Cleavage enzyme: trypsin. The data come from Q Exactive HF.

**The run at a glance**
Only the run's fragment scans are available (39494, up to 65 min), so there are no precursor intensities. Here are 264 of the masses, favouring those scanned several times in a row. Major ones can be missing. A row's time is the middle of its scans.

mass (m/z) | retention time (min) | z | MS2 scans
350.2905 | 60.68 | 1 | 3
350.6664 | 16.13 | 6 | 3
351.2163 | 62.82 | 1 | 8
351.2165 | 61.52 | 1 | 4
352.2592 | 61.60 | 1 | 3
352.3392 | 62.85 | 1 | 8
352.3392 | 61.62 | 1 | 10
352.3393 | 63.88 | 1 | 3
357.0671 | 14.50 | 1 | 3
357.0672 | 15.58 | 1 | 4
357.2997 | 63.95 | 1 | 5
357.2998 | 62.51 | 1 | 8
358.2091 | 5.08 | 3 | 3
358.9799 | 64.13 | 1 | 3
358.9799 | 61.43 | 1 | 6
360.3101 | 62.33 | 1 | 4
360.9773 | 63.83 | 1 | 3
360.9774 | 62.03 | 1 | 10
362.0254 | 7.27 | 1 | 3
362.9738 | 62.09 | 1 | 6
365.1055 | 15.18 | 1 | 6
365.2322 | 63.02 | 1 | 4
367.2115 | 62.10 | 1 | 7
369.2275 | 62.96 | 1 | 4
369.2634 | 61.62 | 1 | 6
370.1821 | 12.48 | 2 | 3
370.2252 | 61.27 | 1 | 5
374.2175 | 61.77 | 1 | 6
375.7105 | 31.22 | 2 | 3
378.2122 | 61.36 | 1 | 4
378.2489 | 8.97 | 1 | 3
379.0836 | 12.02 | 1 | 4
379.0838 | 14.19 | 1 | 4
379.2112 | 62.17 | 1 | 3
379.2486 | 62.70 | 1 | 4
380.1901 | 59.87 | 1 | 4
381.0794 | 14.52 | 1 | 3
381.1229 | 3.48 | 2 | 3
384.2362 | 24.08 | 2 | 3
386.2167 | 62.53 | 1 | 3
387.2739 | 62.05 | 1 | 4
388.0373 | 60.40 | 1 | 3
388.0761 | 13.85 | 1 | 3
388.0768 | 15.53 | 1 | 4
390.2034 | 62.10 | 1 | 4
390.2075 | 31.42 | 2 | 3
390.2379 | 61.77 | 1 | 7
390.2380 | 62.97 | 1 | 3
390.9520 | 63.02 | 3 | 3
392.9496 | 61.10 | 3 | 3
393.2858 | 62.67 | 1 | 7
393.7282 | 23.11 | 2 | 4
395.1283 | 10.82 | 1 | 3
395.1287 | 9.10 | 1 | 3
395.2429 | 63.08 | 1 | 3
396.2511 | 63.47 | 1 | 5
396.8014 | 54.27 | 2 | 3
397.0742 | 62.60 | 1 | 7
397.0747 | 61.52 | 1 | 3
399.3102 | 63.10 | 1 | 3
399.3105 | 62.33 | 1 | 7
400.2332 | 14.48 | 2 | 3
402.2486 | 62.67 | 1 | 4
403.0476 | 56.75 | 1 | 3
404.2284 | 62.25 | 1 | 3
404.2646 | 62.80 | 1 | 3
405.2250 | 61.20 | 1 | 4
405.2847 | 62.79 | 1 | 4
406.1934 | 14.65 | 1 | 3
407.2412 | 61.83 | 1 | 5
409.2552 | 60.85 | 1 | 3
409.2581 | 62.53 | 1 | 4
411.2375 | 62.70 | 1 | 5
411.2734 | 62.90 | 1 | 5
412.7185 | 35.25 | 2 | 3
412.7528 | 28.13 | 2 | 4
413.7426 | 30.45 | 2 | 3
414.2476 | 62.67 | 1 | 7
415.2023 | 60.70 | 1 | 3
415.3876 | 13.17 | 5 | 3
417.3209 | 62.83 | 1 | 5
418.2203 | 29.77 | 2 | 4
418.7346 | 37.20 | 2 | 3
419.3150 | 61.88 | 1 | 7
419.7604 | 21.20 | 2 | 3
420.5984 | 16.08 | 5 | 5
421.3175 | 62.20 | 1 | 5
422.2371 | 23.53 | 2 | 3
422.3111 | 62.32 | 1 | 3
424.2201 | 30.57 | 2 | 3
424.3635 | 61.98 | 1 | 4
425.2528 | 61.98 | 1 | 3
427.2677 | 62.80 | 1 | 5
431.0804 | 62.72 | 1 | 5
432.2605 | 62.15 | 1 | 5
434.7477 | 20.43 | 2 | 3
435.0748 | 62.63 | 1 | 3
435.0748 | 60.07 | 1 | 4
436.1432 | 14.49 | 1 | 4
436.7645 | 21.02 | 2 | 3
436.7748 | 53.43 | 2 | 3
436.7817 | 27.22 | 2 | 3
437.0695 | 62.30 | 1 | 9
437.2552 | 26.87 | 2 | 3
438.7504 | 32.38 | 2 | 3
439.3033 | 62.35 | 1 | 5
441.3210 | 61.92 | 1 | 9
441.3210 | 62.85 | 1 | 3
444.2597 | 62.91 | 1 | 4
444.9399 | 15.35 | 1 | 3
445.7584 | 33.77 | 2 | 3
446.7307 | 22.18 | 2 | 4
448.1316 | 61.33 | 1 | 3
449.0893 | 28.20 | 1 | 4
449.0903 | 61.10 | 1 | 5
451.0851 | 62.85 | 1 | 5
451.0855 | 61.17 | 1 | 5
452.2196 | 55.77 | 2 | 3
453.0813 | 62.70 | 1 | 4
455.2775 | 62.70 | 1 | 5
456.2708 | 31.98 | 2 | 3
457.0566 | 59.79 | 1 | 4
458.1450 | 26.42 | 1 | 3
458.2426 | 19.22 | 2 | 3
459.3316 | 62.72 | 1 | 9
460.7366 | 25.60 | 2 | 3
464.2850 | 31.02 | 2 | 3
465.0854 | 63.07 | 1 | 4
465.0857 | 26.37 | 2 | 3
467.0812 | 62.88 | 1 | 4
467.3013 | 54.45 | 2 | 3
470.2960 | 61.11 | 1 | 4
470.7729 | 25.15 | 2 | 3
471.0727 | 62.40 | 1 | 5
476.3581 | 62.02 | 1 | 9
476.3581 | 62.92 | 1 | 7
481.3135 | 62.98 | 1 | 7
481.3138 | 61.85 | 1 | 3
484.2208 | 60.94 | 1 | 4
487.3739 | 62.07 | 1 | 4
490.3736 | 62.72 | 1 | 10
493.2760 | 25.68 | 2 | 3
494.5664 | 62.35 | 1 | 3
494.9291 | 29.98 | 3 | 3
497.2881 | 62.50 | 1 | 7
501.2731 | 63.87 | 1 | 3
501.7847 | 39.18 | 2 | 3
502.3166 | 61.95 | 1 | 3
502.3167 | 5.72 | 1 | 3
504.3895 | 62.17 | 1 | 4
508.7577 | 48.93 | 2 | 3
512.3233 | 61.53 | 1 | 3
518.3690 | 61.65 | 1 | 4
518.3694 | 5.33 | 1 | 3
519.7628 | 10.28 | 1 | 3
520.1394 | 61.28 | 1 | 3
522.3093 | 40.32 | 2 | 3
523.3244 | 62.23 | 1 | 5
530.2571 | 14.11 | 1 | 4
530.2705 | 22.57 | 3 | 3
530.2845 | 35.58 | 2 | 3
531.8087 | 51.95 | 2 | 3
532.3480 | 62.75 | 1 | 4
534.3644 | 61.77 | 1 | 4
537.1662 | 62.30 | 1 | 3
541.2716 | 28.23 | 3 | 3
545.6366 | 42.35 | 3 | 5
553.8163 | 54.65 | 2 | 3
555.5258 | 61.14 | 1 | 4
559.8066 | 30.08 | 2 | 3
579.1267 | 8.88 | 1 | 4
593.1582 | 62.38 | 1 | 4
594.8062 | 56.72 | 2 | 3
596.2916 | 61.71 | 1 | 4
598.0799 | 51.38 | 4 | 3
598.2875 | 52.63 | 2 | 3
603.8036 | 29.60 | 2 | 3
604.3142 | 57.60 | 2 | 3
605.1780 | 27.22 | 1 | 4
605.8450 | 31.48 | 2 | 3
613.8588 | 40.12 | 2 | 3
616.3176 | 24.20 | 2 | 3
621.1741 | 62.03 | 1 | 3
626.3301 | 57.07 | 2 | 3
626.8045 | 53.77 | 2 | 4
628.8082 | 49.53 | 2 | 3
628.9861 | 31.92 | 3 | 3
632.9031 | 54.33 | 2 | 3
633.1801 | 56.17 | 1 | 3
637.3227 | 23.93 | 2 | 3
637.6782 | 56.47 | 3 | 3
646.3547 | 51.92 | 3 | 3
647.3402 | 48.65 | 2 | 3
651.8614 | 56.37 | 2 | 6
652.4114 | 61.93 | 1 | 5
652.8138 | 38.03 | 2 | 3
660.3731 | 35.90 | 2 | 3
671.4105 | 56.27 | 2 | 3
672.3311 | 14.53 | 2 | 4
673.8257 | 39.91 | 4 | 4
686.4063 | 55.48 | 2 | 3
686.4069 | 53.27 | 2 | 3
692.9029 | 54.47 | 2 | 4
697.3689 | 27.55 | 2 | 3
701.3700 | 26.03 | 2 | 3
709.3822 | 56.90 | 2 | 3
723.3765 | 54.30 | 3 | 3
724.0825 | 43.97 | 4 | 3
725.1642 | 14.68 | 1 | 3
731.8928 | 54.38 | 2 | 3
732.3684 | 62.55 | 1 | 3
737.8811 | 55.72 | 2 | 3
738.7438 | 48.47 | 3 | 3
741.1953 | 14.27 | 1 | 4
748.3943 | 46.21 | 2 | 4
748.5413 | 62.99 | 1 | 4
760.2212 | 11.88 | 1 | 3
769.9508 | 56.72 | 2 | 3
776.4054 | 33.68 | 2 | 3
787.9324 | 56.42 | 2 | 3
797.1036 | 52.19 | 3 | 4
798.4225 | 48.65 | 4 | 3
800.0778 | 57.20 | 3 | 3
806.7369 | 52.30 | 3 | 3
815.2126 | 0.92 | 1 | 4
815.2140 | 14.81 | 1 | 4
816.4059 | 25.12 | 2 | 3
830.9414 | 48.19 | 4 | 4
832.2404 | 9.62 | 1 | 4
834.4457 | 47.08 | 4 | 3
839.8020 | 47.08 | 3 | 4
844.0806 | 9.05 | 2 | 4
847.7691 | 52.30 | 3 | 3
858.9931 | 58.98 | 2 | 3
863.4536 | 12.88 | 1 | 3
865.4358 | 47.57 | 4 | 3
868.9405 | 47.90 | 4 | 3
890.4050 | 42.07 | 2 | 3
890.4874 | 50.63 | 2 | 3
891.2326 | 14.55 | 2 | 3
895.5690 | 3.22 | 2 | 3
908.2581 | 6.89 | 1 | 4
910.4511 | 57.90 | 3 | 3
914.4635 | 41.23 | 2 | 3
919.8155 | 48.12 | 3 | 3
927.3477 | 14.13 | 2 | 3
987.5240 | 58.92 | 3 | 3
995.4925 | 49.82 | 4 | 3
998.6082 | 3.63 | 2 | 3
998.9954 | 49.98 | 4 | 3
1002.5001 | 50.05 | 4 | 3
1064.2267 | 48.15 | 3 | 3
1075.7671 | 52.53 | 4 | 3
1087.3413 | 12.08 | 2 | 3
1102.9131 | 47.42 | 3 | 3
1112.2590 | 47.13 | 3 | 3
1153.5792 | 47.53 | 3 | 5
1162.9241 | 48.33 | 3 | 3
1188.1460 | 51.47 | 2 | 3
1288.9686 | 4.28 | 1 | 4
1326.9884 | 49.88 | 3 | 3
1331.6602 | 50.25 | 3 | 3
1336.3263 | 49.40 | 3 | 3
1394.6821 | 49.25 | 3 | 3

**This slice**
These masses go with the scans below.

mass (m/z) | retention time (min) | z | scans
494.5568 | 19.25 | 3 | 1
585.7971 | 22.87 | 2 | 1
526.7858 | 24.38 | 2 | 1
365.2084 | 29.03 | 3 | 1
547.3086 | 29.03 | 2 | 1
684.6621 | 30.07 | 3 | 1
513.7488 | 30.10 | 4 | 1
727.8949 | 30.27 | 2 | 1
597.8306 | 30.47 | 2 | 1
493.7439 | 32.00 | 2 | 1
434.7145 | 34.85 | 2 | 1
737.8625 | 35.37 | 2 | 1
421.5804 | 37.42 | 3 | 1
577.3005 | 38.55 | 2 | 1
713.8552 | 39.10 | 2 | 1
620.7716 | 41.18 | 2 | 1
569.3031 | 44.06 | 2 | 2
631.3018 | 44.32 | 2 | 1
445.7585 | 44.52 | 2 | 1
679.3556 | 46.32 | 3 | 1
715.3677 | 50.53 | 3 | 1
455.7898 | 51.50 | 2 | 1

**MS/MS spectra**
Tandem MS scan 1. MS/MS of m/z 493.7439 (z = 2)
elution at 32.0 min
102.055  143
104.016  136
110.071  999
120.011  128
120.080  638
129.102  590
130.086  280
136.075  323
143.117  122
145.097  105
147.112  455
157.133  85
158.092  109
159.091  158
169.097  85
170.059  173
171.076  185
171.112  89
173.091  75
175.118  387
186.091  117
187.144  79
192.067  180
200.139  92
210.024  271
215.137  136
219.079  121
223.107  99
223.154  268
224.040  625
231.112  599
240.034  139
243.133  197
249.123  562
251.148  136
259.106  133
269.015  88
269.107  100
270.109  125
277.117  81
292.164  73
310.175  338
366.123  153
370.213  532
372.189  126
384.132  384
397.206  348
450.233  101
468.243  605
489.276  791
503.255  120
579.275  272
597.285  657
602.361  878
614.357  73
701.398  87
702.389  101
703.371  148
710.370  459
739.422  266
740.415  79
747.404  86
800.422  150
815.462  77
What each peak is:
m/z 147.112: y1+
m/z 310.175: y2+
m/z 397.206: y3+
m/z 468.243: y4+
m/z 597.285: y5+
m/z 710.370: y6+
m/z 277.117: b2+
m/z 129.102: y1-H2O+
m/z 130.086: y1-NH3+
m/z 292.164: y2-H2O+
m/z 450.233: y4-H2O+
m/z 579.275: y5-H2O+
m/z 259.106: b2-H2O+
m/z 372.189: b3-H2O+
m/z 102.055: a1+
m/z 249.123: a2+
m/z 120.080: imm F
m/z 136.075: imm Y
Plausible peptides:
#1 EFLEASYK 0.99

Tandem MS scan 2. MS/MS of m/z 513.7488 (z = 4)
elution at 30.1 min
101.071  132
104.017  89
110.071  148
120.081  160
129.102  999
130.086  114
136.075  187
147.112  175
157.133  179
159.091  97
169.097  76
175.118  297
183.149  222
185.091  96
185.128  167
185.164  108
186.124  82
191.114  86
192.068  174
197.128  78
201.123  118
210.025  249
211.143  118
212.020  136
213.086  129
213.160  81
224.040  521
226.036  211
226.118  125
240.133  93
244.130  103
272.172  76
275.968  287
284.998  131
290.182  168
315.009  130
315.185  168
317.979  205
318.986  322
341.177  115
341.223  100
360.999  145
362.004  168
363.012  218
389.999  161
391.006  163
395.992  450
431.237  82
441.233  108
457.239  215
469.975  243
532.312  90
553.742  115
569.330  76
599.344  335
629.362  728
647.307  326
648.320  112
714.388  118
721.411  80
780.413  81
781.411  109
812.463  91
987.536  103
What each peak is:
m/z 175.118: y1+
m/z 431.237: y3+
m/z 647.307: y5+
m/z 197.128: b2+
m/z 553.742: b10++
m/z 101.071: imm Q
m/z 110.071: imm H
m/z 120.081: imm F
Plausible peptides:
#1 VPGQHHMFDGVSLSEQQR 0.90

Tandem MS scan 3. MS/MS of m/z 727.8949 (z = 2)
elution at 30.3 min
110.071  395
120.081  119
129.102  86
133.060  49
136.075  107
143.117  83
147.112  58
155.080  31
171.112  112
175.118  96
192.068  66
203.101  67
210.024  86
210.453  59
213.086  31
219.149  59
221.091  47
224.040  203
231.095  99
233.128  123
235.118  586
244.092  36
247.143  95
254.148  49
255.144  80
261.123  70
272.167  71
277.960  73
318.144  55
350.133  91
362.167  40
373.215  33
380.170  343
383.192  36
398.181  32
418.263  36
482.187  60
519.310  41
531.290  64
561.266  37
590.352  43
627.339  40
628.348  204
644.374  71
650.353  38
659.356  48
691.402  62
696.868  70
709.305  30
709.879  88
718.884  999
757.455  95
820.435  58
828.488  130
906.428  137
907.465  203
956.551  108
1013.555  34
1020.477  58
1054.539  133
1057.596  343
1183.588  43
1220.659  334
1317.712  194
What each peak is:
m/z 175.118: y1+
m/z 272.167: y2+
m/z 373.215: y3+
m/z 531.290: y5+
m/z 644.374: y6+
m/z 757.455: y7+
m/z 828.488: y8+
m/z 956.551: y9+
m/z 1057.596: y10+
m/z 1220.659: y11+
m/z 1317.712: y12+
m/z 659.356: y12++
m/z 235.118: b2+
m/z 398.181: b3+
m/z 1183.588: b11+
m/z 255.144: y2-NH3+
m/z 627.339: y6-NH3+
m/z 650.353: y12-H2O++
m/z 380.170: b3-H2O+
m/z 907.465: b8-NH3+
m/z 718.884: parent-H2O++
m/z 233.128: int. PY-CO
m/z 261.123: int. PY
m/z 362.167: int. PYT
m/z 561.266: int. PYTQA
m/z 110.071: imm H
m/z 136.075: imm Y
Plausible peptides:
#1 HPYTQALLSATPR 0.90
Another precursor seems to contribute: VATEFSETATATVK (2+), giving y1+ 147.112, b2+ 171.112, y4+ 418.263, y5+ 519.310, y6+ 590.352, y8+ 820.435, y10+ 1054.539

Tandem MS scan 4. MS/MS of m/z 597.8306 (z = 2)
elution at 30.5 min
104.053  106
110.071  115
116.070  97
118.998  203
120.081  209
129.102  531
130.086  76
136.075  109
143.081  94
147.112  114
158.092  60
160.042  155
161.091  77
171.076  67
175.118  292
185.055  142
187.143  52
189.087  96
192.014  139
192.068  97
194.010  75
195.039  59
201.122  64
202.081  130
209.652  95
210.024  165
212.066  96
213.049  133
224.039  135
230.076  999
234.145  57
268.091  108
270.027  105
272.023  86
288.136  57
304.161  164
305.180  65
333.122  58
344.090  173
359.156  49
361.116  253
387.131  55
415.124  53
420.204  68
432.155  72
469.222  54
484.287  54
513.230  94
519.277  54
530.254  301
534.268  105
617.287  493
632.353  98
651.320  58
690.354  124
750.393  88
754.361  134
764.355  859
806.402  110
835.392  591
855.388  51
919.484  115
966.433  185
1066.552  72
What each peak is:
m/z 147.112: y1+
m/z 234.145: y2+
m/z 305.180: y3+
m/z 420.204: y4+
m/z 519.277: y5+
m/z 632.353: y6+
m/z 806.402: y7+
m/z 919.484: y8+
m/z 1066.552: y9+
m/z 129.102: y1-H2O+
m/z 130.086: y1-NH3+
m/z 120.081: imm F
Plausible peptides:
#1 KFIC[+71.0371]IVDASK 0.90

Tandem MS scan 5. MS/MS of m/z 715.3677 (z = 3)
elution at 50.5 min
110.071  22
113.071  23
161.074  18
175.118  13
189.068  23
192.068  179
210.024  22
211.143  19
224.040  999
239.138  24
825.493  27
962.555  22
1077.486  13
What each peak is:
m/z 175.118: y1+
m/z 825.493: y8+
m/z 962.555: y9+
m/z 189.068: b2+
m/z 161.074: a2+
m/z 110.071: imm H
Plausible peptides:
#1 GMAESVEHEIVHGLQALPAR 0.60
#2 something unlisted 0.40

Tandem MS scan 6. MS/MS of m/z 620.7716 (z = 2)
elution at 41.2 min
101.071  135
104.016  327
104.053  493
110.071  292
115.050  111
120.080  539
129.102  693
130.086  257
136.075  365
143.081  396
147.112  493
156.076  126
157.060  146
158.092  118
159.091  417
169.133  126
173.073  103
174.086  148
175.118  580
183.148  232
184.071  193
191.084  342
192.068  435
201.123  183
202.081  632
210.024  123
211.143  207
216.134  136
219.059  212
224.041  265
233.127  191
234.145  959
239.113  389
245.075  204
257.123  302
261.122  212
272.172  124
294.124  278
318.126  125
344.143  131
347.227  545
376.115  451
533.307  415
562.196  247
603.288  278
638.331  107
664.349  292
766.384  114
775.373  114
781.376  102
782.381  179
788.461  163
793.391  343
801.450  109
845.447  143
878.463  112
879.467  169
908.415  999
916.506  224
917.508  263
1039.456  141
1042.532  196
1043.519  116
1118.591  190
What each peak is:
m/z 147.112: y1+
m/z 234.145: y2+
m/z 347.227: y3+
m/z 533.307: y4+
m/z 664.349: y5+
m/z 793.391: y6+
m/z 908.415: y7+
m/z 1039.456: y8+
m/z 115.050: b2+
m/z 202.081: b3+
m/z 129.102: y1-H2O+
m/z 130.086: y1-NH3+
m/z 216.134: y2-H2O+
m/z 775.373: y6-H2O+
m/z 184.071: b3-H2O+
m/z 174.086: a3+
m/z 376.115: int. MDE
m/z 562.196: int. DEMW
m/z 104.053: imm M
m/z 159.091: imm W
Plausible peptides:
#1 GGSMDEMWLSK 0.99

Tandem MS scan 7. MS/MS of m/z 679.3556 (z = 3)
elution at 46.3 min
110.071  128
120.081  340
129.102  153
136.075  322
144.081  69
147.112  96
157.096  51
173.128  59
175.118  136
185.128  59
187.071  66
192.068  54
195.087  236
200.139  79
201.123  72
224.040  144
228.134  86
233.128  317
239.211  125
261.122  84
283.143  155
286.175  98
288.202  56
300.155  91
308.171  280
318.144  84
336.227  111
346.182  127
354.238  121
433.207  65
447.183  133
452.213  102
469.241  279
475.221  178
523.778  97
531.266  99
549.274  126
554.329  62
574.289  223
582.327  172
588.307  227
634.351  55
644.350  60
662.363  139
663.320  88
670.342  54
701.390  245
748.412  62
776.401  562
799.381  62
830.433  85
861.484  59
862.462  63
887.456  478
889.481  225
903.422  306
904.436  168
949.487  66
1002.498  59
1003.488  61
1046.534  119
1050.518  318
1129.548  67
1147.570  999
What each peak is:
m/z 175.118: y1+
m/z 346.182: y3+
m/z 475.221: y4+
m/z 588.307: y5+
m/z 701.390: y6+
m/z 830.433: y7+
m/z 887.456: y8+
m/z 1050.518: y9+
m/z 1147.570: y10+
m/z 574.289: y10++
m/z 195.087: b2+
m/z 308.171: b3+
m/z 549.274: b6+
m/z 662.363: b7+
m/z 776.401: b8+
m/z 889.481: b9+
m/z 531.266: b6-H2O+
m/z 644.350: b7-H2O+
m/z 748.412: a8+
m/z 173.128: int. SI-CO
m/z 187.071: int. GE
m/z 200.139: int. IN-CO
m/z 201.123: int. SI
m/z 228.134: int. IN
m/z 233.128: int. PY-CO
m/z 261.122: int. PY
m/z 300.155: int. GEL
m/z 318.144: int. PYG
m/z 447.183: int. PYGE
m/z 469.241: int. PGSIN
m/z 110.071: imm H
m/z 136.075: imm Y
Plausible peptides:
#1 GHIPGSINIPYGELLENGR 0.99

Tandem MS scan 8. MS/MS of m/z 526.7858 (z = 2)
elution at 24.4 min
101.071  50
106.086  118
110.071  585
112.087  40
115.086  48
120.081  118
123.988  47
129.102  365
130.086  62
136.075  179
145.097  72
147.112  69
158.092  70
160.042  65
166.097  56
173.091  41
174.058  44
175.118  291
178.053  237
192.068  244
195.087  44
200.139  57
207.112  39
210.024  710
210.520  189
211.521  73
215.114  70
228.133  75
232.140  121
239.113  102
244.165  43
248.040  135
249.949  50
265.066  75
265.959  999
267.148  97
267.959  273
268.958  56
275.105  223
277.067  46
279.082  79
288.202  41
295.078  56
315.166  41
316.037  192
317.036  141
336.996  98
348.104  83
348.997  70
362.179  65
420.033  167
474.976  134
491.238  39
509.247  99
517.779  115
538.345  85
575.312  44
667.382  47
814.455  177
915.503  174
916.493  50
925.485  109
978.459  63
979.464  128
What each peak is:
m/z 175.118: y1+
m/z 288.202: y2+
m/z 538.345: y4+
m/z 667.382: y5+
m/z 814.455: y6+
m/z 915.503: y7+
m/z 239.113: b2+
m/z 158.092: y1-NH3+
m/z 517.779: parent-H2O++
m/z 110.071: imm H
m/z 112.087: imm R-NH3
m/z 120.081: imm F
Plausible peptides:
#1 HTFEHLLR 0.99

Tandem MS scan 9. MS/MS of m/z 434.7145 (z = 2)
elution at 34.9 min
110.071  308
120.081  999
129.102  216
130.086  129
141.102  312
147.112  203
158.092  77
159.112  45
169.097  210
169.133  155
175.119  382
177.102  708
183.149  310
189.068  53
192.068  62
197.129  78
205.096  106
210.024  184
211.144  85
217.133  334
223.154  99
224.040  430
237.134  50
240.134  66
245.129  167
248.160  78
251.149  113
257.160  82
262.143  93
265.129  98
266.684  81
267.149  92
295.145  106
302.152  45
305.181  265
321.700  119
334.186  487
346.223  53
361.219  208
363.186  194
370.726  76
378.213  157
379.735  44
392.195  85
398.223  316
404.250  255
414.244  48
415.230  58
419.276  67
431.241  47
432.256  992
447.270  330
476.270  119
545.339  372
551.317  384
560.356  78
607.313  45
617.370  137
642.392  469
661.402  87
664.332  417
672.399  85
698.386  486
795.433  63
What each peak is:
m/z 147.112: y1+
m/z 363.186: y3+
m/z 476.270: y4+
m/z 607.313: y5+
m/z 664.332: y6+
m/z 205.096: b2+
m/z 129.102: y1-H2O+
m/z 130.086: y1-NH3+
m/z 177.102: a2+
m/z 302.152: int. GML
m/z 120.081: imm F
Plausible peptides:
#1 GFGMLTDK 0.99
Another precursor seems to contribute: APFFVGTK (2+), giving b2+ 169.097, y2+ 248.160, y3+ 305.181, y4+ 404.250, y5+ 551.317, y6+ 698.386, y7+ 795.433

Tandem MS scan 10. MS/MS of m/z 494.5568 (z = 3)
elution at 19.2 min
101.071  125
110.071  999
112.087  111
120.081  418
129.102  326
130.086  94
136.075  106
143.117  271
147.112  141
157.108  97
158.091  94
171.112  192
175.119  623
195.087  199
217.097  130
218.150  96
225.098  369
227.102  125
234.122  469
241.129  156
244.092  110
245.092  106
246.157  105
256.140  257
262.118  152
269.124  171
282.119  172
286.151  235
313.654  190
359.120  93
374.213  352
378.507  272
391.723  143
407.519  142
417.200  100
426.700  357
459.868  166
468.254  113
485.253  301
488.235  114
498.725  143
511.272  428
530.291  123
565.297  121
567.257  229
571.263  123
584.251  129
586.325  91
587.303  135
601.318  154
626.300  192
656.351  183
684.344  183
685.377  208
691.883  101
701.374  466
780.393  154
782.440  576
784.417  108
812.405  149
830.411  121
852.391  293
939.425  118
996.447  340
What each peak is:
m/z 175.119: y1+
m/z 246.157: y2+
m/z 374.213: y3+
m/z 511.272: y4+
m/z 256.140: y4++
m/z 626.300: y5+
m/z 313.654: y5++
m/z 852.391: y7+
m/z 426.700: y7++
m/z 939.425: y8+
m/z 996.447: y9+
m/z 498.725: y9++
m/z 567.257: y10++
m/z 378.507: y10+++
m/z 407.519: y11+++
m/z 262.118: b2+
m/z 157.108: y1-H2O+
m/z 158.091: y1-NH3+
m/z 245.092: b2-NH3+
m/z 234.122: a2+
m/z 195.087: int. HG
m/z 225.098: int. SH
m/z 227.102: int. PE
m/z 282.119: int. SHG
m/z 101.071: imm Q
m/z 110.071: imm H
m/z 112.087: imm R-NH3
m/z 120.081: imm F
Plausible peptides:
#1 NFSHGSPEDHQAR 0.99

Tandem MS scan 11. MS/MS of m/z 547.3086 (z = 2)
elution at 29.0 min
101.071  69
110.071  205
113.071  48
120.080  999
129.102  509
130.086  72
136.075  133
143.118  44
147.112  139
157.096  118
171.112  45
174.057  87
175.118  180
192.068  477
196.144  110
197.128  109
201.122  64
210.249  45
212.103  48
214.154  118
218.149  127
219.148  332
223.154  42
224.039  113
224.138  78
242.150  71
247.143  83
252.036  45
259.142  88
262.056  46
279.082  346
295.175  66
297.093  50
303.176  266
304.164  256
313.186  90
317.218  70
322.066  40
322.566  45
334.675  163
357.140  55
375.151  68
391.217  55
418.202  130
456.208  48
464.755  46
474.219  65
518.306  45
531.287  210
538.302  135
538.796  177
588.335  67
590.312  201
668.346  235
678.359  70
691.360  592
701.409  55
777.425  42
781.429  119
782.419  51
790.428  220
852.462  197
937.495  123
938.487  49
What each peak is:
m/z 175.118: y1+
m/z 303.176: y3+
m/z 418.202: y4+
m/z 531.287: y5+
m/z 668.346: y6+
m/z 334.675: y6++
m/z 781.429: y7+
m/z 391.217: y7++
m/z 852.462: y8+
m/z 242.150: b2+
m/z 313.186: b3+
m/z 224.138: b2-H2O+
m/z 295.175: b3-H2O+
m/z 101.071: a1+
m/z 214.154: a2+
m/z 538.302: parent-H2O++
m/z 538.796: parent-NH3++
m/z 110.071: imm H
Plausible peptides:
#1 QLALHIDGAR 0.99

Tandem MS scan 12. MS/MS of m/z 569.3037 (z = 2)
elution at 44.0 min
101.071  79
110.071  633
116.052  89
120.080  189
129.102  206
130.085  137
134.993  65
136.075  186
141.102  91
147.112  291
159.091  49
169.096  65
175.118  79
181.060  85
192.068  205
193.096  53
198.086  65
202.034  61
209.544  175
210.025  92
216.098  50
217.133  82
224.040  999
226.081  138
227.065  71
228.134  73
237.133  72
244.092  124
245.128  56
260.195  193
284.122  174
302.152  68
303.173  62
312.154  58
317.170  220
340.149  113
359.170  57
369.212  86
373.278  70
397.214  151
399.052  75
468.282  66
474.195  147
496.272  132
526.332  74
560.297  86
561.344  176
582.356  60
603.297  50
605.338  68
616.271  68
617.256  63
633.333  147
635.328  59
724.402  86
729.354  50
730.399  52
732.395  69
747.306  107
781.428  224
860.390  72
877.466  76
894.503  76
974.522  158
What each peak is:
m/z 147.112: y1+
m/z 260.195: y2+
m/z 373.278: y3+
m/z 561.344: y5+
m/z 724.402: y6+
m/z 781.428: y7+
m/z 894.503: y8+
m/z 244.092: b2+
m/z 129.102: y1-H2O+
m/z 130.085: y1-NH3+
m/z 226.081: b2-H2O+
m/z 227.065: b2-NH3+
m/z 340.149: b3-NH3+
m/z 616.271: b6-H2O+
m/z 617.256: b6-NH3+
m/z 747.306: b7-H2O+
m/z 860.390: b8-H2O+
m/z 101.071: a1+
m/z 216.098: a2+
m/z 560.297: parent-H2O++
m/z 302.152: int. GML
m/z 136.075: imm Y
Plausible peptides:
#1 QDLGYGMLLK 0.99

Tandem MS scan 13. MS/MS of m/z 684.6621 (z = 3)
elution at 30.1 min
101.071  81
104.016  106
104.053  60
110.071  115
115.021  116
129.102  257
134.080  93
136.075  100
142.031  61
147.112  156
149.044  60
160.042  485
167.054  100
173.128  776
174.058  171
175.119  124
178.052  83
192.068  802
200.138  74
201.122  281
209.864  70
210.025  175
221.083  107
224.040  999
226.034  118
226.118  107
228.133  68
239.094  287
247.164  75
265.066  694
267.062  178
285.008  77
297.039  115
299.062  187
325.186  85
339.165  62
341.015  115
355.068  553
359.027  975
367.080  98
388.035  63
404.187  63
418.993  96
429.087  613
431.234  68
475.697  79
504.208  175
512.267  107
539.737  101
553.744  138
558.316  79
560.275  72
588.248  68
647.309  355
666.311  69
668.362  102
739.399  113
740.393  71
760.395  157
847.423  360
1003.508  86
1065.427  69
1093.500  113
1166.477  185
Same neutral mass as scan 2, in a different charge state and at about the same time. The peaks in common include scan 2's b10++, y1+, y3+ and y5+.
What each peak is:
m/z 175.119: y1+
m/z 431.234: y3+
m/z 560.275: y4+
m/z 647.309: y5+
m/z 760.395: y6+
m/z 847.423: y7+
m/z 1003.508: y9+
m/z 553.744: b10++
m/z 101.071: imm Q
m/z 104.053: imm M
m/z 110.071: imm H
Plausible peptides:
#1 VPGQHHMFDGVSLSEQQR 0.90

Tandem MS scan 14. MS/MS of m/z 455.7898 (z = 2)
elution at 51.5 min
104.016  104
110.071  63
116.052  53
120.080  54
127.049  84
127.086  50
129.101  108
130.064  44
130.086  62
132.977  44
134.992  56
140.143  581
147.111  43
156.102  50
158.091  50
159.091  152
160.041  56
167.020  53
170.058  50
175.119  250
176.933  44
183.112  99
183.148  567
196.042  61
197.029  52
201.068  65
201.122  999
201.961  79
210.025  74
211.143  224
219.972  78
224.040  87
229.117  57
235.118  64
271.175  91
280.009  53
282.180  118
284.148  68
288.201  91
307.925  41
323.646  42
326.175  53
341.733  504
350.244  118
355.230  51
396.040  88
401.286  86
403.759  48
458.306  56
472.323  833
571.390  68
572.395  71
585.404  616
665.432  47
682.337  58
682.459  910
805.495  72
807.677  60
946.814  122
What each peak is:
m/z 175.119: y1+
m/z 288.201: y2+
m/z 401.286: y3+
m/z 472.323: y4+
m/z 585.404: y5+
m/z 682.459: y6+
m/z 341.733: y6++
m/z 229.117: b2+
m/z 158.091: y1-NH3+
m/z 271.175: y2-NH3+
m/z 665.432: y6-NH3+
m/z 201.122: a2+
m/z 183.148: int. LP-CO
m/z 211.143: int. LP
m/z 282.180: int. PLA
Plausible peptides:
#1 DLPLALLR 0.99

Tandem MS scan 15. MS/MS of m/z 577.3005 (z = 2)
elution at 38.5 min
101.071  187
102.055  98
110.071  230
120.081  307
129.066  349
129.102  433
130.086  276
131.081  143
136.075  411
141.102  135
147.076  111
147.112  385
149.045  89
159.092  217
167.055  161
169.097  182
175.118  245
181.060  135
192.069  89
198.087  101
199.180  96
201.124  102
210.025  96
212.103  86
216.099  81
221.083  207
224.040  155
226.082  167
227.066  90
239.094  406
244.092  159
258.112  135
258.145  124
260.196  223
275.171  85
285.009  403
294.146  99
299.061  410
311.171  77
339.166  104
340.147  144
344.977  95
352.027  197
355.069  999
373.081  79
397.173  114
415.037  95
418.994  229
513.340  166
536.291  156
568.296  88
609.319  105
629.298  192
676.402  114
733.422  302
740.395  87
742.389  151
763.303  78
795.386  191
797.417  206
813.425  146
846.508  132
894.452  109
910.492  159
Against scan 12, this peptide measures about 15.99 Da heavier. The peaks in common include that scan's b2+, y1+ and y2+. Moved by the same mass: that scan's y6+ to 740.395, y7+ to 797.417, y8+ to 910.492.
What each peak is:
m/z 147.112: y1+
m/z 260.196: y2+
m/z 740.395: y6+
m/z 797.417: y7+
m/z 910.492: y8+
m/z 244.092: b2+
m/z 129.102: y1-H2O+
m/z 130.086: y1-NH3+
m/z 513.340: y5-CH4SO+
m/z 676.402: y6-CH4SO+
m/z 733.422: y7-CH4SO+
m/z 846.508: y8-CH4SO+
m/z 226.082: b2-H2O+
m/z 227.066: b2-NH3+
m/z 339.166: b3-H2O+
m/z 340.147: b3-NH3+
m/z 397.173: b4-NH3+
m/z 763.303: b7-H2O+
m/z 101.071: a1+
m/z 216.099: a2+
m/z 568.296: parent-H2O++
m/z 136.075: imm Y
Plausible peptides:
#1 QDLGYGM[Oxidation]LLK 0.99

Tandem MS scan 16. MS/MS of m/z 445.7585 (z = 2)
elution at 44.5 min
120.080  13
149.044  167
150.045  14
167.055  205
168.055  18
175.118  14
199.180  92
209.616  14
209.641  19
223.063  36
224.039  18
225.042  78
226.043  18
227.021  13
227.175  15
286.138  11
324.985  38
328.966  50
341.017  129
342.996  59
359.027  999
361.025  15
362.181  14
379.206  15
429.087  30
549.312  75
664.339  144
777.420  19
What each peak is:
m/z 175.118: y1+
m/z 379.206: y3+
m/z 549.312: y5+
m/z 664.339: y6+
m/z 777.420: y7+
m/z 227.175: b2+
m/z 362.181: y3-NH3+
m/z 199.180: a2+
m/z 120.080: imm F
Plausible peptides:
#1 LIDGLFGR 0.90

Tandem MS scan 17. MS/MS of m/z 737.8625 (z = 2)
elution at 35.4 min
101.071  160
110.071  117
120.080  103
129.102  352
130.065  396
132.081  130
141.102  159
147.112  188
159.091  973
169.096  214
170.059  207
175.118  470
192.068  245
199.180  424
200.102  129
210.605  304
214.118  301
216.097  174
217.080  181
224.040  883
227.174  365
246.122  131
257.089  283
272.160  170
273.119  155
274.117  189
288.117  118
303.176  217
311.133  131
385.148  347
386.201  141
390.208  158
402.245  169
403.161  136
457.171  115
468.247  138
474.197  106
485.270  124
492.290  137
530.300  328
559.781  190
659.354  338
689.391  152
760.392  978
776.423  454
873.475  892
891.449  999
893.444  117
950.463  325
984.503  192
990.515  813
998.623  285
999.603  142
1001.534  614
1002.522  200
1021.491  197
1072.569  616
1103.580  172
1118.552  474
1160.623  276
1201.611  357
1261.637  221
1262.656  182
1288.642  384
What each peak is:
m/z 175.118: y1+
m/z 303.176: y2+
m/z 402.245: y3+
m/z 530.300: y4+
m/z 760.392: y6+
m/z 873.475: y7+
m/z 1001.534: y8+
m/z 1072.569: y9+
m/z 1201.611: y10+
m/z 1288.642: y11+
m/z 274.117: b2+
m/z 403.161: b3+
m/z 474.197: b4+
m/z 984.503: y8-NH3+
m/z 385.148: b3-H2O+
m/z 246.122: a2+
m/z 288.117: int. SEA
m/z 101.071: imm Q
m/z 159.091: imm W
Plausible peptides:
#1 WSEAQLTEQVQR 0.90

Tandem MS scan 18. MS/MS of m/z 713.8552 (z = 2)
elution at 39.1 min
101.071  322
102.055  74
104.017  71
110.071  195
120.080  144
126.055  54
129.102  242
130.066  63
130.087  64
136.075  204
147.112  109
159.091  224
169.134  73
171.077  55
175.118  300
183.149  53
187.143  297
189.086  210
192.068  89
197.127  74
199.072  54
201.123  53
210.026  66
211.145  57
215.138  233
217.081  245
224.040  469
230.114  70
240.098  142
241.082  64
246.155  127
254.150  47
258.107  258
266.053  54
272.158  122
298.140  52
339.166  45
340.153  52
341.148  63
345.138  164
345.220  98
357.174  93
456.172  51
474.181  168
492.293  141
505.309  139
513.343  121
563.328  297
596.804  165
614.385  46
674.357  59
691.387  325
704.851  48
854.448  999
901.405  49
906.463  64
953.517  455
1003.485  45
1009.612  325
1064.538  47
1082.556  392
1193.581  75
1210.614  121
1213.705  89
What each peak is:
m/z 175.118: y1+
m/z 246.155: y2+
m/z 345.220: y3+
m/z 492.293: y4+
m/z 563.328: y5+
m/z 691.387: y6+
m/z 854.448: y7+
m/z 953.517: y8+
m/z 1082.556: y9+
m/z 1210.614: y10+
m/z 217.081: b2+
m/z 345.138: b3+
m/z 474.181: b4+
m/z 674.357: y6-NH3+
m/z 1064.538: y9-H2O+
m/z 1193.581: y10-NH3+
m/z 596.804: y10-H2O++
m/z 199.072: b2-H2O+
m/z 456.172: b4-H2O+
m/z 189.086: a2+
m/z 230.114: int. EQ-CO
m/z 240.098: int. EQ-H2O
m/z 258.107: int. EQ
m/z 339.166: int. QEV-H2O
m/z 357.174: int. QEV
m/z 101.071: imm Q
m/z 102.055: imm E
m/z 120.080: imm F
m/z 136.075: imm Y
Plausible peptides:
#1 SEQEVYQAFVAR 0.99

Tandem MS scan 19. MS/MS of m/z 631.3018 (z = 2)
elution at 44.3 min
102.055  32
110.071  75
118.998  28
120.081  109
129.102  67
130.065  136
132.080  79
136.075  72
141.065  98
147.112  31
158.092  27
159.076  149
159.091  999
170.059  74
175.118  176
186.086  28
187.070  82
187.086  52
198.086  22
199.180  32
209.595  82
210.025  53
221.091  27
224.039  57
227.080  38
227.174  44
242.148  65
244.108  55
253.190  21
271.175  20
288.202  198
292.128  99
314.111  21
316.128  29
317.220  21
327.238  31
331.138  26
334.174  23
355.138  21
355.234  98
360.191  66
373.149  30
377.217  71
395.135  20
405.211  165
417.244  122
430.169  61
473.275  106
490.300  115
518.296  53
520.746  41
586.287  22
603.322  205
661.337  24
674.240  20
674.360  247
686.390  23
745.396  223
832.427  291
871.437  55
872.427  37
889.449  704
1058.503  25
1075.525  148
What each peak is:
m/z 175.118: y1+
m/z 288.202: y2+
m/z 417.244: y3+
m/z 603.322: y4+
m/z 674.360: y5+
m/z 745.396: y6+
m/z 832.427: y7+
m/z 889.449: y8+
m/z 1075.525: y9+
m/z 187.070: b2+
m/z 373.149: b3+
m/z 430.169: b4+
m/z 158.092: y1-NH3+
m/z 271.175: y2-NH3+
m/z 871.437: y8-H2O+
m/z 872.427: y8-NH3+
m/z 1058.503: y9-NH3+
m/z 355.138: b3-H2O+
m/z 159.076: a2+
m/z 244.108: int. WG
m/z 316.128: int. EW
m/z 331.138: int. WGS
m/z 102.055: imm E
m/z 159.091: imm W
Plausible peptides:
#1 GEWGSAAWELR 0.99

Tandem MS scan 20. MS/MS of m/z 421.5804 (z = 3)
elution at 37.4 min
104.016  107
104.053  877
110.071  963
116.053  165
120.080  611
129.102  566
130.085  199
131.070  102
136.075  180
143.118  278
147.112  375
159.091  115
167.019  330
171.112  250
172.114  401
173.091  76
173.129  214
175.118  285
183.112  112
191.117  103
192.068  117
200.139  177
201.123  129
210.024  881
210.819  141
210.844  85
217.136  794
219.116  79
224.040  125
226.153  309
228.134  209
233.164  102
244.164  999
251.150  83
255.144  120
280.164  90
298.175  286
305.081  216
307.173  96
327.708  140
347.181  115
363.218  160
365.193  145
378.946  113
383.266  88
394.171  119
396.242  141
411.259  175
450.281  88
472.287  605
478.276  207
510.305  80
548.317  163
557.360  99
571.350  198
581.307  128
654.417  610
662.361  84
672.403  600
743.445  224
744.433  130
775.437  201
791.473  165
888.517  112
What each peak is:
m/z 147.112: y1+
m/z 244.164: y2+
m/z 557.360: y5+
m/z 654.417: y6+
m/z 327.708: y6++
m/z 791.473: y7+
m/z 396.242: y7++
m/z 129.102: y1-H2O+
m/z 130.085: y1-NH3+
m/z 226.153: y2-H2O+
m/z 217.136: a2+
m/z 280.164: int. PSL-H2O
m/z 298.175: int. PSL
m/z 365.193: int. NIH
m/z 411.259: int. PSLL
m/z 478.276: int. LNIH
m/z 104.053: imm M
m/z 110.071: imm H
Plausible peptides:
#1 MLNIHPSLLPK 0.99

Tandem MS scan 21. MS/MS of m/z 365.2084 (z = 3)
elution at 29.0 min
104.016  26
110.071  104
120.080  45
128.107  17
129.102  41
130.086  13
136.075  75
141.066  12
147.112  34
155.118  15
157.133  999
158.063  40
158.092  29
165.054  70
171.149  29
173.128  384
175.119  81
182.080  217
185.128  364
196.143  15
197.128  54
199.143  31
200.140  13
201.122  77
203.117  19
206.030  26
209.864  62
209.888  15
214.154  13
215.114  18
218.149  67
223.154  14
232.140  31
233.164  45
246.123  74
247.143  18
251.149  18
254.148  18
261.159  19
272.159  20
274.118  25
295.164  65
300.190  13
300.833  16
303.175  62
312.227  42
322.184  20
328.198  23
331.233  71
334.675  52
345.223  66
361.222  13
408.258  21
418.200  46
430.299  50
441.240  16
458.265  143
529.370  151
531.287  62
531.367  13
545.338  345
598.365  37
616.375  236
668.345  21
Same neutral mass as scan 11, in a different charge state and at about the same time. Shared peaks include scan 11's y1+, y3+, y4+, y5+, y6+ and y6++.
What each peak is:
m/z 175.119: y1+
m/z 303.175: y3+
m/z 418.200: y4+
m/z 531.287: y5+
m/z 668.345: y6+
m/z 334.675: y6++
m/z 158.092: y1-NH3+
m/z 408.258: b4-H2O+
m/z 214.154: a2+
m/z 110.071: imm H
Plausible peptides:
#1 QLALHIDGAR 0.90

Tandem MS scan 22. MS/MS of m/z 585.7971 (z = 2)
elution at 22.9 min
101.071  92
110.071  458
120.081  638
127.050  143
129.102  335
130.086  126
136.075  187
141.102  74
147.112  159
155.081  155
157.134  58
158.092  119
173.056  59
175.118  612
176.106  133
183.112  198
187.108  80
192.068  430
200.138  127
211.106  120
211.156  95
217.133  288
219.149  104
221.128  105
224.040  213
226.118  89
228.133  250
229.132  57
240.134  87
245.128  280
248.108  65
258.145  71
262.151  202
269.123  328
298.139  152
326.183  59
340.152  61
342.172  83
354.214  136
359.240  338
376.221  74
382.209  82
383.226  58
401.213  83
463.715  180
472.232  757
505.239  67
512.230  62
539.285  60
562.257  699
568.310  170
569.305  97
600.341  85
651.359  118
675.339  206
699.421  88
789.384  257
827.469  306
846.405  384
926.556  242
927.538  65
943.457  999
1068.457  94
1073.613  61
What each peak is:
m/z 175.118: y1+
m/z 262.151: y2+
m/z 505.239: y4+
m/z 562.257: y5+
m/z 675.339: y6+
m/z 789.384: y7+
m/z 846.405: y8+
m/z 943.457: y9+
m/z 472.232: y9++
m/z 228.133: b2+
m/z 382.209: b4+
m/z 158.092: y1-NH3+
m/z 245.128: y2-NH3+
m/z 463.715: y9-NH3++
m/z 211.106: b2-NH3+
m/z 200.138: a2+
m/z 354.214: a4+
m/z 155.081: int. PG
m/z 269.123: int. NPG
Plausible peptides:
#1 INPGNIGNESR 0.99

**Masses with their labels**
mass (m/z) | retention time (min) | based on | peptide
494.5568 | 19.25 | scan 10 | NFSHGSPEDHQAR
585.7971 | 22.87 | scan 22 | INPGNIGNESR
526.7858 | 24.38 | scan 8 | HTFEHLLR
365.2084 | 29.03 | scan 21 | QLALHIDGAR
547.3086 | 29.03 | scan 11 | QLALHIDGAR
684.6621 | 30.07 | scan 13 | VPGQHHMFDGVSLSEQQR
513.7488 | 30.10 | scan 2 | VPGQHHMFDGVSLSEQQR
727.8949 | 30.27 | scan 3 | HPYTQALLSATPR
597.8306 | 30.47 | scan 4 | KFIC[+71.0371]IVDASK
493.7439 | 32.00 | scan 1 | EFLEASYK
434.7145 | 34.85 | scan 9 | GFGMLTDK
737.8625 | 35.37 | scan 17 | WSEAQLTEQVQR
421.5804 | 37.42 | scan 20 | MLNIHPSLLPK
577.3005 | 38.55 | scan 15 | QDLGYGM[Oxidation]LLK
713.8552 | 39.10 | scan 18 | SEQEVYQAFVAR
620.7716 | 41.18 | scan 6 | GGSMDEMWLSK
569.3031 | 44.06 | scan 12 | QDLGYGMLLK
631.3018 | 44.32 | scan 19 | GEWGSAAWELR
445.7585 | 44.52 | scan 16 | LIDGLFGR
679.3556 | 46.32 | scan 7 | GHIPGSINIPYGELLENGR
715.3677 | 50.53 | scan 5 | GMAESVEHEIVHGLQALPAR (uncertain)
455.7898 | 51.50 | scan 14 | DLPLALLR